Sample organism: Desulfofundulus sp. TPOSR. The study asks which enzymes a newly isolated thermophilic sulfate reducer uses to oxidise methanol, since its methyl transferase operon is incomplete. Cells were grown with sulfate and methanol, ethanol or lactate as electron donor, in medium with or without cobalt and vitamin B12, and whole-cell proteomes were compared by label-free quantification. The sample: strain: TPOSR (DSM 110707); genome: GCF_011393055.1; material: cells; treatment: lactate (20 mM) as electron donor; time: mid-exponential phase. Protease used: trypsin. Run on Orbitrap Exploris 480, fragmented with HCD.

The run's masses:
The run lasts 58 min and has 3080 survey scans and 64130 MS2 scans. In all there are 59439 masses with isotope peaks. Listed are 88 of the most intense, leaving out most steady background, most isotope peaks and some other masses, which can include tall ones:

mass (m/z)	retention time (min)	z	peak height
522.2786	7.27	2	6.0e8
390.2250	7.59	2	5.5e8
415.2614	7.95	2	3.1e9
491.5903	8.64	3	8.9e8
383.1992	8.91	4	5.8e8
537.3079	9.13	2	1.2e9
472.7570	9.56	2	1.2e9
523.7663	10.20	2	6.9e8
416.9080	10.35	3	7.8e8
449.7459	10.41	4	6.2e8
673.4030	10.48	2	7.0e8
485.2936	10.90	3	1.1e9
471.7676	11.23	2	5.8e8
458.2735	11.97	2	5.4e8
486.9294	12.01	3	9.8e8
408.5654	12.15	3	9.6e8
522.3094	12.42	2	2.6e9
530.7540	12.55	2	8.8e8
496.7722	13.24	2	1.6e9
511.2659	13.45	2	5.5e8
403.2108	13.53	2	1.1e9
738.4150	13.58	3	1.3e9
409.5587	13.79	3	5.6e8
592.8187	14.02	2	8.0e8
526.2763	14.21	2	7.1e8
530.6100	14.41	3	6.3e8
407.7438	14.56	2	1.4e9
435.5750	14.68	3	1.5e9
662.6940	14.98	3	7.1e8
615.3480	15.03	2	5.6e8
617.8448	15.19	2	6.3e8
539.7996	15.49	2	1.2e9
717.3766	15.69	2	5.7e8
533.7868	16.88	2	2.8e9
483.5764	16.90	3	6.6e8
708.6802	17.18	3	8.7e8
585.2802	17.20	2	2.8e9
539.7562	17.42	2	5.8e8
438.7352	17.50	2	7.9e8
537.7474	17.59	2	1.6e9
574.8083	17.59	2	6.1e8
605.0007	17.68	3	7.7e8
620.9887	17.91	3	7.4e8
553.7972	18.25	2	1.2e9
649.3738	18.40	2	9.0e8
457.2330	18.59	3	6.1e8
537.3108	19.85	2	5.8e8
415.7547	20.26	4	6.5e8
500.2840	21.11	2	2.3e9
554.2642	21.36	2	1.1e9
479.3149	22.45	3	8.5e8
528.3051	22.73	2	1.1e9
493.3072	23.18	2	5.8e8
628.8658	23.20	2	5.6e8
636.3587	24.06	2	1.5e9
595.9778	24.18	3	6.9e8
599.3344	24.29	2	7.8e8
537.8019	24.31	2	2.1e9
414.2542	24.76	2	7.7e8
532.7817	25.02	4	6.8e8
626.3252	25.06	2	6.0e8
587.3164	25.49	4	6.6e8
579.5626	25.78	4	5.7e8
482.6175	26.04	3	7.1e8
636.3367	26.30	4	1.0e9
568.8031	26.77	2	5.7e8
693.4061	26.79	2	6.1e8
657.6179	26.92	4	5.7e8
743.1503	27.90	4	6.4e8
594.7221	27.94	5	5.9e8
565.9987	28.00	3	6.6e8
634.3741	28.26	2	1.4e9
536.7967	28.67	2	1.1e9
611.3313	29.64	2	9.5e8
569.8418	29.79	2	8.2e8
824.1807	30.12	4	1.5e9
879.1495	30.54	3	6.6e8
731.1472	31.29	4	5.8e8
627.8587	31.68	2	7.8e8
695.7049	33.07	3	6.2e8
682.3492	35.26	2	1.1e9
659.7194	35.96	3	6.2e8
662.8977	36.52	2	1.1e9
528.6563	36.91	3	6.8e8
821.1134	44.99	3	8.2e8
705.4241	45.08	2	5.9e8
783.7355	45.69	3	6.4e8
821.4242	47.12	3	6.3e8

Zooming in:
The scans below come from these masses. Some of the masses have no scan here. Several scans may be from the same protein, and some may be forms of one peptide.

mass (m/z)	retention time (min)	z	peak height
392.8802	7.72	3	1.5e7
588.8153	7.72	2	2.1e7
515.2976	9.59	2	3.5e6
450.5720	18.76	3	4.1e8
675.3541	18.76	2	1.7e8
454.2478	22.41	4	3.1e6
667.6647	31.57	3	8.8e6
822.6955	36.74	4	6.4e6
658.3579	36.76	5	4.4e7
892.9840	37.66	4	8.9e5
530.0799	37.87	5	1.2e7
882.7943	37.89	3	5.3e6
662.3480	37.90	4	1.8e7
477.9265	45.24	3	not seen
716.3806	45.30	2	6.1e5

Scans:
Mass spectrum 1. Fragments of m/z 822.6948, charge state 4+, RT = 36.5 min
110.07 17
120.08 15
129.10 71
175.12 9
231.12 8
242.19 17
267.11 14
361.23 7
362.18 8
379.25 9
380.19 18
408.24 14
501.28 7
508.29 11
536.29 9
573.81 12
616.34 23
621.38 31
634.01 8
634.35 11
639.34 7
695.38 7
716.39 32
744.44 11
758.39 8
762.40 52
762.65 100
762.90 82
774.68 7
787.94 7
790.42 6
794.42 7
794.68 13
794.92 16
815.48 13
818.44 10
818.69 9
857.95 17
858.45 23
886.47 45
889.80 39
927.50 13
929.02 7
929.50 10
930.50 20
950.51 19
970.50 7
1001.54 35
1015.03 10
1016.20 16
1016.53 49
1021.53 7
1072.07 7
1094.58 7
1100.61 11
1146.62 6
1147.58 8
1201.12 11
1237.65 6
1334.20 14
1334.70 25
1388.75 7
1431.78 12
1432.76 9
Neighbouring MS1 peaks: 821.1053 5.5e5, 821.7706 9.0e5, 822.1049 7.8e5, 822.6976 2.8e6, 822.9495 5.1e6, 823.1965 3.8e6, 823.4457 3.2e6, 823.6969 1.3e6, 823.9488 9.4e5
Peaks accounted for: {"y(1)": 175.12, "y(5)": 616.34, "y(6)": 744.44, "y(7)": 815.48, "y(7) 2+": 408.24, "y(8)": 930.50, "y(9)": 1001.54, "y(9) 2+": 501.28, "y(10)": 1100.61, "y(12)": 1334.70, "y(13)": 1431.78, "y(13) 2+": 716.39, "y(15) 2+": 857.95, "y(16) 2+": 886.47, "y(17) 2+": 950.51, "y(17) 3+": 634.01, "y(18) 2+": 1015.03, "y(24) 2+": 1334.20, "y(24) 3+": 889.80, "y(25) 3+": 927.50, "y(26) 3+": 970.50, "y(27) 3+": 1016.20, "y(27) 4+": 762.40, "y(28) 4+": 794.42, "b(2)": 242.19, "b(3)": 379.25, "b(4)": 508.29, "b(5)": 621.38, "b(10)": 1146.62, "b(10) 2+": 573.81, "b(12)": 1388.75, "b(16) 2+": 929.02, "b(19) 2+": 1094.58, "b(3)-H2O": 361.23, "p-NH3 4+": 818.44, "internal HE": 267.11, "internal HEI-H2O": 362.18, "internal HEI": 380.19, "internal PAVEEL": 639.34, "immonium H": 110.07, "immonium F": 120.08, "y(17) 3+ isotope": 634.35, "y(27) 4+ isotope": 762.65, "y(27) 4+ 2nd isotope": 762.90, "y(28) 4+ isotope": 794.68, "y(28) 4+ 2nd isotope": 794.92, "p-NH3 4+ isotope": 818.69, "y(15) 2+ isotope": 858.45, "y(27) 3+ isotope": 1016.53}
Peptide call: IKHEIPAVEELEKGPWPSFVADAKQEALR
How sure: confident
Next best: none close

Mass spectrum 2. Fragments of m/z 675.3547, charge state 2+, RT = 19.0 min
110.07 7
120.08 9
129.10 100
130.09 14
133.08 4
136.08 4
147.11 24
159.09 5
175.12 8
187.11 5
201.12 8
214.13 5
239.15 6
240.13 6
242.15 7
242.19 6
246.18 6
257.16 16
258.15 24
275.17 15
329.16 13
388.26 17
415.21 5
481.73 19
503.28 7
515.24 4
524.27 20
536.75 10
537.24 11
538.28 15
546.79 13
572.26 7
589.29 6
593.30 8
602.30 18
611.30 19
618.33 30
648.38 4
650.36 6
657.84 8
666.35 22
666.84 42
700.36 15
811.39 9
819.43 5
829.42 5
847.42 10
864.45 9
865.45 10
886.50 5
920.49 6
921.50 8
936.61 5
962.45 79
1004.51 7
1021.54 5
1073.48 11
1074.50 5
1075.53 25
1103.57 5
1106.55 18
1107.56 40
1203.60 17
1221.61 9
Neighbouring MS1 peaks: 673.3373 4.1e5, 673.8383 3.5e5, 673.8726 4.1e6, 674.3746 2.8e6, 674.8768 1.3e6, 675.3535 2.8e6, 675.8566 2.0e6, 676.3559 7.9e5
Peaks accounted for: {"y(1)": 147.11, "y(2)": 275.17, "y(3)": 388.26, "y(4)": 503.28, "y(5)": 650.36, "y(8)": 1021.54, "b(2)": 214.13, "b(3)": 329.16, "b(4)": 515.24, "b(5)": 572.26, "b(6)": 700.36, "b(7)": 847.42, "b(8)": 962.45, "b(8) 2+": 481.73, "b(9)": 1075.53, "b(9) 2+": 538.28, "b(10)": 1203.60, "b(10) 2+": 602.30, "y(1)-H2O": 129.10, "y(1)-NH3": 130.09, "y(2)-H2O": 257.16, "y(2)-NH3": 258.15, "y(8)-NH3": 1004.51, "b(7)-H2O": 829.42, "b(7)-H2O 2+": 415.21, "b(10)-H2O 2+": 593.30, "a(7)": 819.43, "p-H2O 2+": 666.35, "p-NH3 2+": 666.84, "internal IQ": 242.15, "immonium F": 120.08, "immonium W": 159.09}
Peptide call: GRDWGKFDIQK
How sure: confident
Next best: none close

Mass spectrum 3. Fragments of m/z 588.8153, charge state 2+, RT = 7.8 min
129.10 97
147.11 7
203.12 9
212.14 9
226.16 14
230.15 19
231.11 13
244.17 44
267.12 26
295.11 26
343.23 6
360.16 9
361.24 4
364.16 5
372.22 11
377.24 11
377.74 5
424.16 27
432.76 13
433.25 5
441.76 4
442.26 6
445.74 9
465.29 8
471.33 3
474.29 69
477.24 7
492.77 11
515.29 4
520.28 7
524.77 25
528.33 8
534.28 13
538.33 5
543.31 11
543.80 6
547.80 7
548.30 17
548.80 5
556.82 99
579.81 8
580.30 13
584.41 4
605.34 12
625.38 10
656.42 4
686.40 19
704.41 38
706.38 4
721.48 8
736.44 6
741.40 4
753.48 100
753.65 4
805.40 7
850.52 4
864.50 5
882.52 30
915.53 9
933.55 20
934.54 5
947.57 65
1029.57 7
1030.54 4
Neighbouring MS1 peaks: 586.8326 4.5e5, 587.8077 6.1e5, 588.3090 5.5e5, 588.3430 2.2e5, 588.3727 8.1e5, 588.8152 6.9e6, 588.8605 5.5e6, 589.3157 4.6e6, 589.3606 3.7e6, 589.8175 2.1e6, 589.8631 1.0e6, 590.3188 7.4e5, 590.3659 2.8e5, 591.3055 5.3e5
Peaks accounted for: {"y(1)": 147.11, "y(3)": 372.22, "y(4)": 528.33, "y(5)": 656.42, "y(6)": 753.48, "y(6) 2+": 377.24, "y(7)": 882.52, "y(7) 2+": 441.76, "y(8)": 1029.57, "y(8) 2+": 515.29, "b(2)": 295.11, "b(3)": 424.16, "b(6)": 805.40, "y(1)-H2O": 129.10, "y(6)-NH3": 736.44, "y(7)-H2O": 864.50, "y(7)-H2O 2+": 432.76, "y(7)-NH3 2+": 433.25, "b(2)-CH4SO": 231.11, "b(6)-CH4SO": 741.40, "a(2)": 267.12, "p-CH4SO 2+": 556.82, "p-H2O 2+": 579.81, "p-NH3 2+": 580.30}
Peptide call: M(ox)FEPKRPQK
How sure: confident
Next best: none close

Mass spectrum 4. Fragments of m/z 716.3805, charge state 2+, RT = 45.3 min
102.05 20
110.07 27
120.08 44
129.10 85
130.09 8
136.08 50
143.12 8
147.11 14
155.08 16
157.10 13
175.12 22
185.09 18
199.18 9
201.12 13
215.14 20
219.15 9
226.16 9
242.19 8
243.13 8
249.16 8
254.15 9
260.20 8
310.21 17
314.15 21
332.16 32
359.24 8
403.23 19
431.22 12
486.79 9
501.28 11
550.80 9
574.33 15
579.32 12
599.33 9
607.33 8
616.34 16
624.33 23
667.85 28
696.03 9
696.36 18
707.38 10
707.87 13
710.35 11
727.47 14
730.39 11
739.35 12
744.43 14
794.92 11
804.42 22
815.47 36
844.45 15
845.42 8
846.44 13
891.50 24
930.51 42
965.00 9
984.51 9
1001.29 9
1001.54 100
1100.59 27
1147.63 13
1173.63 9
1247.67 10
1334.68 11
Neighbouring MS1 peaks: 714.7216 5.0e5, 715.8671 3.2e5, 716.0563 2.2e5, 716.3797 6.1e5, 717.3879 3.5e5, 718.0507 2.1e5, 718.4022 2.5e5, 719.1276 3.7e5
Compared with scan 1, this peptide measures about 1856.00 Da lighter. Recurring here: that scan's y(5), y(6), y(7), y(8), y(9), y(9) 2+, y(10) and y(12).
Peaks accounted for: {"y(1)": 175.12, "y(3)": 359.24, "y(5)": 616.34, "y(6)": 744.43, "y(7)": 815.47, "y(8)": 930.51, "y(9)": 1001.54, "y(9) 2+": 501.28, "y(10)": 1100.59, "y(10) 2+": 550.80, "y(11)": 1247.67, "y(11) 2+": 624.33, "y(12)": 1334.68, "y(12) 2+": 667.85, "b(2)": 185.09, "b(3)": 332.16, "b(4)": 431.22, "y(9)-NH3": 984.51, "b(3)-H2O": 314.15, "a(2)": 157.10, "a(4)": 403.23, "p-H2O 2+": 707.38, "p-NH3 2+": 707.87, "immonium E": 102.05, "immonium F": 120.08}
Peptide call: PSFVADAKQEALR
How sure: fairly confident
Next best: none close

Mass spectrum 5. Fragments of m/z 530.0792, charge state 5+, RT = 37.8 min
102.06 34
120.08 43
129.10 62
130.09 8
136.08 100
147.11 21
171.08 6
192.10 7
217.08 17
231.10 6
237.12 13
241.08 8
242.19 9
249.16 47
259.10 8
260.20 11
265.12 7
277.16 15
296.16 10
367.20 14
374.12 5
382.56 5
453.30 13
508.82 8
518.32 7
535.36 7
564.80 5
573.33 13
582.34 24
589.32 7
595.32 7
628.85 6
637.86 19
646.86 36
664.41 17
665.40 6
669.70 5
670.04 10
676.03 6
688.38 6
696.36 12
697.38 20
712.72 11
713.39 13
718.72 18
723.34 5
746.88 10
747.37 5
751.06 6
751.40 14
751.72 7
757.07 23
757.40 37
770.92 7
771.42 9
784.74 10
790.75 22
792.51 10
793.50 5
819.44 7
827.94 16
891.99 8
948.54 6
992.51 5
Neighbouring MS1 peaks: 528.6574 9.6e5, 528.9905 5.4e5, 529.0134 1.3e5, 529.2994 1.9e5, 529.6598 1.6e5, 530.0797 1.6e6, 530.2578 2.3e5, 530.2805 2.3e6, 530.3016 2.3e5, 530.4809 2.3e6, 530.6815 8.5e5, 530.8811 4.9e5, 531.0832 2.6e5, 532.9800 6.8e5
Peaks accounted for: {"y(1)": 147.11, "y(2)": 260.20, "y(4)": 535.36, "y(5)": 664.41, "y(6)": 792.51, "y(7) 2+": 453.30, "y(9) 2+": 582.34, "y(10) 2+": 646.86, "y(11) 2+": 697.38, "y(12) 2+": 770.92, "y(13) 2+": 827.94, "y(14) 2+": 891.99, "y(15) 2+": 948.54, "y(17) 3+": 718.72, "y(18) 3+": 757.07, "y(19) 3+": 790.75, "b(2)": 277.16, "b(8)": 992.51, "y(1)-H2O": 129.10, "y(1)-NH3": 130.09, "y(2)-H2O": 242.19, "y(8)-H2O 2+": 508.82, "y(9)-H2O 2+": 573.33, "y(10)-H2O 2+": 637.86, "y(11)-H2O 2+": 688.38, "y(13)-NH3 2+": 819.44, "a(2)": 249.16, "internal TD": 217.08, "internal TE": 231.10, "internal YT-CO": 237.12, "internal EE-H2O": 241.08, "internal EE": 259.10, "internal YT": 265.12, "internal DEE": 374.12, "immonium E": 102.06, "immonium F": 120.08, "immonium Y": 136.08, "y(18) 3+ isotope": 757.40, "y(12) 2+ isotope": 771.42}
Peptide call: IYTDEELKNFTEEELKEFKIK
How sure: confident
Next best: none close

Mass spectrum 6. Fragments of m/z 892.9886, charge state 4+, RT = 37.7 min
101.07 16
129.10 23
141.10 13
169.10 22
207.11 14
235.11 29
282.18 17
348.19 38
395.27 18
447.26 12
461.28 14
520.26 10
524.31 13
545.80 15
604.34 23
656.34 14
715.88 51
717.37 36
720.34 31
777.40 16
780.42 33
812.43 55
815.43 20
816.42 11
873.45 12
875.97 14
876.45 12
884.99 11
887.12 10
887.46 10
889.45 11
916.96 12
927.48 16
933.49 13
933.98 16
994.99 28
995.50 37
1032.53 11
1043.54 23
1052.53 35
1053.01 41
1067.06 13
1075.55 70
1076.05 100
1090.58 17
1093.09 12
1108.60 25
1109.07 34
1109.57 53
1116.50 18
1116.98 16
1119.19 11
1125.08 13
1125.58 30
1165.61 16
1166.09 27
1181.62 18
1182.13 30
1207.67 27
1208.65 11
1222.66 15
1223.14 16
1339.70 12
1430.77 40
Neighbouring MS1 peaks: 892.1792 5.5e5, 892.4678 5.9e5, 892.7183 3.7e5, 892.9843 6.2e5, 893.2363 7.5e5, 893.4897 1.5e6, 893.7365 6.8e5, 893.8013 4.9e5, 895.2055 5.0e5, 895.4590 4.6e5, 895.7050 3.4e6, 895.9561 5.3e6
Peaks accounted for: {"y(12)": 1430.77, "y(12) 2+": 715.88, "b(2)": 169.10, "b(3)": 282.18, "b(4)": 395.27, "b(5)": 524.31, "b(8)": 780.42, "y(1)-H2O": 129.10, "b(21)-H2O 2+": 1108.60, "a(2)": 141.10, "immonium Q": 101.07}
Peptide call: APILEGAQIAQVIVPFMKTEPPYDNVKEVIEK at M+2
How sure: tentative
Next best: none close

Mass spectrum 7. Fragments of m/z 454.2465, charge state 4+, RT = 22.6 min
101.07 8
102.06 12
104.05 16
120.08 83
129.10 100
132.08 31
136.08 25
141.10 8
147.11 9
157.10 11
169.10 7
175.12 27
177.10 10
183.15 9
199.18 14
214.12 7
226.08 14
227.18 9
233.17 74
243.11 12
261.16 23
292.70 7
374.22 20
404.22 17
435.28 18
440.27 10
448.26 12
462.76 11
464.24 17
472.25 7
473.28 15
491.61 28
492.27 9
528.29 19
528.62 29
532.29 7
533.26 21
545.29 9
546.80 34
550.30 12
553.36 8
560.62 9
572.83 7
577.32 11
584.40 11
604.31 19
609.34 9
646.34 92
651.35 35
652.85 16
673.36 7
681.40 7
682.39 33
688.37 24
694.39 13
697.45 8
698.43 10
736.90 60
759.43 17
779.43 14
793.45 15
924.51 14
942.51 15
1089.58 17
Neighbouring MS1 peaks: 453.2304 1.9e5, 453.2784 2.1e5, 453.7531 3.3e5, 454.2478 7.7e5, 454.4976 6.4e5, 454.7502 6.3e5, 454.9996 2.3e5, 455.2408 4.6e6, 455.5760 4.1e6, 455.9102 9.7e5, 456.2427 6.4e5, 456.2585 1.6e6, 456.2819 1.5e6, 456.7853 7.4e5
Peaks accounted for: {"y(1)": 175.12, "y(3)": 435.28, "y(4)": 550.30, "y(5)": 651.35, "y(6)": 779.43, "y(7)": 942.51, "y(8)": 1089.58, "y(8) 2+": 545.29, "y(9) 2+": 609.34, "y(10) 2+": 652.85, "y(11) 2+": 688.37, "y(12) 2+": 736.90, "y(12) 3+": 491.61, "b(2)": 214.12, "y(4)-H2O": 532.29, "y(7)-H2O": 924.51, "y(7)-H2O 2+": 462.76, "immonium Q": 101.07, "immonium F": 120.08, "immonium Y": 136.08}
Peptide call: VNQPASKFYKTDFLR
How sure: confident
Next best: none close

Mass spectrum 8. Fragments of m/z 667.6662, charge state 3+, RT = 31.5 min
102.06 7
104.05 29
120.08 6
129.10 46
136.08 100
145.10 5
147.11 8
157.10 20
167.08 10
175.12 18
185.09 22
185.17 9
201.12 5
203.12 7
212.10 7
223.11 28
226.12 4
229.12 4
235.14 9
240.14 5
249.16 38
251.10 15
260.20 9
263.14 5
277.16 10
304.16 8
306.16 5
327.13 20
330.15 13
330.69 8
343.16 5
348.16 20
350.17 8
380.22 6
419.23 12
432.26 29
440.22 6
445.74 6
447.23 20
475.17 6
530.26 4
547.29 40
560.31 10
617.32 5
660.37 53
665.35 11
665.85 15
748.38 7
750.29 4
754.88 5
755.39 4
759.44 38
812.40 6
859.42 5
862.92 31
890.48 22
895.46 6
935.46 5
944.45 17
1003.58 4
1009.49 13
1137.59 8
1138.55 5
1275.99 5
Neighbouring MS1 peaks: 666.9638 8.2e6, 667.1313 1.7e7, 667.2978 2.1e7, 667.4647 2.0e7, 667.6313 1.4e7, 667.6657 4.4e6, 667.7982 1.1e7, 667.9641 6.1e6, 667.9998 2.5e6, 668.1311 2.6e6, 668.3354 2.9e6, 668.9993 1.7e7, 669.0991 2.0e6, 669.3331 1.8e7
Compared with scan 5, this peptide measures about 645.38 Da lighter. Shared peaks include that scan's b(2), y(1) and y(2).
Peaks accounted for: {"y(1)": 147.11, "y(2)": 260.20, "y(6)": 748.38, "y(7)": 895.46, "y(8)": 1009.49, "y(9)": 1137.59, "y(12) 2+": 754.88, "y(13) 2+": 812.40, "y(14) 2+": 862.92, "y(15) 2+": 944.45, "b(2)": 277.16, "y(1)-H2O": 129.10, "y(10)-NH3 2+": 617.32, "y(15)-H2O 2+": 935.46, "a(2)": 249.16, "internal TDEE": 475.17, "immonium E": 102.06, "immonium F": 120.08, "immonium Y": 136.08}
Peptide call: IYTDEELKNFTEEELK
How sure: confident
Next best: none close

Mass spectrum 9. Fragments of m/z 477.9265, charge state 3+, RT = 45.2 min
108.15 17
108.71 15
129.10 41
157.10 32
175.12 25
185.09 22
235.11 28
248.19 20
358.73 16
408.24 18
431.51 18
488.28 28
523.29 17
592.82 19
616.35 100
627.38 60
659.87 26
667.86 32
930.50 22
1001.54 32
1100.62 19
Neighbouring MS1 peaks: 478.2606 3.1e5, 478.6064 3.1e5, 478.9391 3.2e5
The same neutral mass as scan 4, at another charge and at about the same time. Recurring here: that scan's b(2), y(1), y(5), y(8), y(9) and y(12) 2+.
Peaks accounted for: {"y(1)": 175.12, "y(4)": 488.28, "y(5)": 616.35, "y(7) 2+": 408.24, "y(8)": 930.50, "y(9)": 1001.54, "y(10)": 1100.62, "y(12) 2+": 667.86, "b(2)": 185.09, "a(2)": 157.10, "internal SF": 235.11}
Peptide call: PSFVADAKQEALR
How sure: confident
Next best: none close

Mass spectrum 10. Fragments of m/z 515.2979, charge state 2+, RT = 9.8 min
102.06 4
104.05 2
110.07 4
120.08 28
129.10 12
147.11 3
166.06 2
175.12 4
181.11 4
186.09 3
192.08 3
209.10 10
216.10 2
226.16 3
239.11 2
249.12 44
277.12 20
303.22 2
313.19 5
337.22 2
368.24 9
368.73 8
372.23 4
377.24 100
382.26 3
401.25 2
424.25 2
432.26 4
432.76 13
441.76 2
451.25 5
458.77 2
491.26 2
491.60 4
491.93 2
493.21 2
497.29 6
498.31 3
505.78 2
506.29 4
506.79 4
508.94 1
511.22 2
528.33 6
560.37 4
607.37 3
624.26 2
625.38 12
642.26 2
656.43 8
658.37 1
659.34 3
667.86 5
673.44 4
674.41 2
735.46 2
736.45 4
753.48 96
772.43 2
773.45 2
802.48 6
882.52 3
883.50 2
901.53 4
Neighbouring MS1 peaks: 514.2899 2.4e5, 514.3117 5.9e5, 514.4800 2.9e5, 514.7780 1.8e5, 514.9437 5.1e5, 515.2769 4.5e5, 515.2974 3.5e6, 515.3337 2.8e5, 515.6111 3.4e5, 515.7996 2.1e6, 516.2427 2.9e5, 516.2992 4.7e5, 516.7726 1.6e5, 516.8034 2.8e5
Compared with scan 3, this peptide measures about 147.03 Da lighter. The peaks in common include scan 3's y(1), y(3), y(4), y(5), y(6), y(6) 2+, y(7) and y(7) 2+. Moved by the same mass: scan 3's b(3) to 277.12 (b(2) here), b(6) to 658.37 (b(5) here).
Peaks accounted for: {"y(1)": 147.11, "y(3)": 372.23, "y(4)": 528.33, "y(5)": 656.43, "y(6)": 753.48, "y(6) 2+": 377.24, "y(7)": 882.52, "y(7) 2+": 441.76, "b(2)": 277.12, "b(5)": 658.37, "y(1)-H2O": 129.10, "y(6)-NH3": 736.45, "y(6)-NH3 2+": 368.73, "y(7)-H2O 2+": 432.76, "a(2)": 249.12, "p-H2O 2+": 506.29, "internal PK": 226.16, "internal PKR": 382.26, "internal PKRPQ": 607.37, "immonium E": 102.06, "immonium F": 120.08, "p-H2O 2+ isotope": 506.79}
Peptide call: FEPKRPQK
How sure: confident
Next best: none close

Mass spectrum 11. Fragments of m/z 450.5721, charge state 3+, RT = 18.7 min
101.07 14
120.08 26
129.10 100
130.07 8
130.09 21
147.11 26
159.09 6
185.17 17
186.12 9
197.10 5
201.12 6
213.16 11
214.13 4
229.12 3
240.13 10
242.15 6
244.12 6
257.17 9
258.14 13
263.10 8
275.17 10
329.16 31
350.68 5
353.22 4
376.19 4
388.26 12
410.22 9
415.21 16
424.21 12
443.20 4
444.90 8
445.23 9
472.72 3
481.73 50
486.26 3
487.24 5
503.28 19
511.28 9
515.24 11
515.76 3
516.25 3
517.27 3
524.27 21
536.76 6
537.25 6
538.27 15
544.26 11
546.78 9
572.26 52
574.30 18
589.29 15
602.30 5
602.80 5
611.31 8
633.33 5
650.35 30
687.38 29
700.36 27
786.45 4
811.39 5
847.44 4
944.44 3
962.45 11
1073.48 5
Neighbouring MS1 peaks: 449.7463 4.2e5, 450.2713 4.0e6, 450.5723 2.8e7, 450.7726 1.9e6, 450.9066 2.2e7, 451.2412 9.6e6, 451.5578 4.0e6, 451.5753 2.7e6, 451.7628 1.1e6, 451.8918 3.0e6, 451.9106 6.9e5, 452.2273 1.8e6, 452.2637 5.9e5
Same neutral mass as scan 2, at another charge and at about the same time. The peaks in common include scan 2's b(8) 2+, b(9) 2+, b(10) 2+, y(1), y(2), y(3), y(4) and y(5).
Peaks accounted for: {"y(1)": 147.11, "y(2)": 275.17, "y(3)": 388.26, "y(4)": 503.28, "y(5)": 650.35, "y(8) 2+": 511.28, "b(2)": 214.13, "b(3)": 329.16, "b(4)": 515.24, "b(5)": 572.26, "b(6)": 700.36, "b(6) 2+": 350.68, "b(7) 2+": 424.21, "b(8)": 962.45, "b(8) 2+": 481.73, "b(9) 2+": 538.27, "b(10) 2+": 602.30, "y(1)-H2O": 129.10, "y(1)-NH3": 130.09, "y(2)-NH3": 258.14, "y(4)-NH3": 486.26, "y(5)-NH3": 633.33, "b(2)-NH3": 197.10, "b(7)-H2O 2+": 415.21, "b(8)-H2O": 944.44, "b(8)-H2O 2+": 472.72, "a(4)": 487.24, "a(5)": 544.26, "p-NH3 3+": 444.90, "internal GK": 186.12, "internal DI-CO": 201.12, "internal DI": 229.12, "internal IQ": 242.15, "internal FD": 263.10, "internal FDI": 376.19, "immonium Q": 101.07, "immonium F": 120.08, "immonium W": 159.09, "p-NH3 3+ isotope": 445.23, "b(10) 2+ isotope": 602.80}
Peptide call: GRDWGKFDIQK
How sure: confident
Next best: none close

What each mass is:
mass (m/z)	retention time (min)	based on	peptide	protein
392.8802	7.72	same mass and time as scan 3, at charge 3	M(ox)FEPKRPQK	Dissimilatory sulfite reductase alpha subunit (A0A1M6D9M2)
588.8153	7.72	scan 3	M(ox)FEPKRPQK	Dissimilatory sulfite reductase alpha subunit (A0A1M6D9M2)
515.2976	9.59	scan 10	FEPKRPQK	Dissimilatory sulfite reductase alpha subunit (A0A1M6D9M2)
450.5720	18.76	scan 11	GRDWGKFDIQK	a variant or close relative of Dissimilatory sulfite reductase alpha subunit (A0A1M6D9M2)
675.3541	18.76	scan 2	GRDWGKFDIQK	a variant or close relative of Dissimilatory sulfite reductase alpha subunit (A0A1M6D9M2)
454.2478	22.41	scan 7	VNQPASKFYKTDFLR	a variant or close relative of Dissimilatory sulfite reductase alpha subunit (A0A1M6D9M2)
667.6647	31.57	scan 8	IYTDEELKNFTEEELK	Dissimilatory sulfite reductase alpha subunit (A0A1M6D9M2)
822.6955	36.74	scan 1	IKHEIPAVEELEKGPWPSFVADAKQEALR	Dissimilatory sulfite reductase alpha subunit (A0A1M6D9M2)
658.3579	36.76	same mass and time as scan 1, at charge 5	IKHEIPAVEELEKGPWPSFVADAKQEALR	Dissimilatory sulfite reductase alpha subunit (A0A1M6D9M2)
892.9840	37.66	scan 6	APILEGAQIAQVIVPFMKTEPPYDNVKEVIEK at M+2 (uncertain)	a variant or close relative of Dissimilatory sulfite reductase alpha subunit (A0A1M6D9M2), if the peptide is right
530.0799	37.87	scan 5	IYTDEELKNFTEEELKEFKIK	Dissimilatory sulfite reductase alpha subunit (A0A1M6D9M2)
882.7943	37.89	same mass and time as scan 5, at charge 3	IYTDEELKNFTEEELKEFKIK	Dissimilatory sulfite reductase alpha subunit (A0A1M6D9M2)
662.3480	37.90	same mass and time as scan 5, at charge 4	IYTDEELKNFTEEELKEFKIK	Dissimilatory sulfite reductase alpha subunit (A0A1M6D9M2)
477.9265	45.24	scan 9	PSFVADAKQEALR	Dissimilatory sulfite reductase alpha subunit (A0A1M6D9M2)
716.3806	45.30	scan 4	PSFVADAKQEALR	Dissimilatory sulfite reductase alpha subunit (A0A1M6D9M2)

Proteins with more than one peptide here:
- Scans 1, 2, 3, 4, 5, 7, 8, 9, 10 and 11: 8 peptides of Dissimilatory sulfite reductase alpha subunit (SAMN02745219_00872, A0A1M6D9M2, Desulfofundulus thermosubterraneus) or of its close relatives. Scan 6 may belong here too.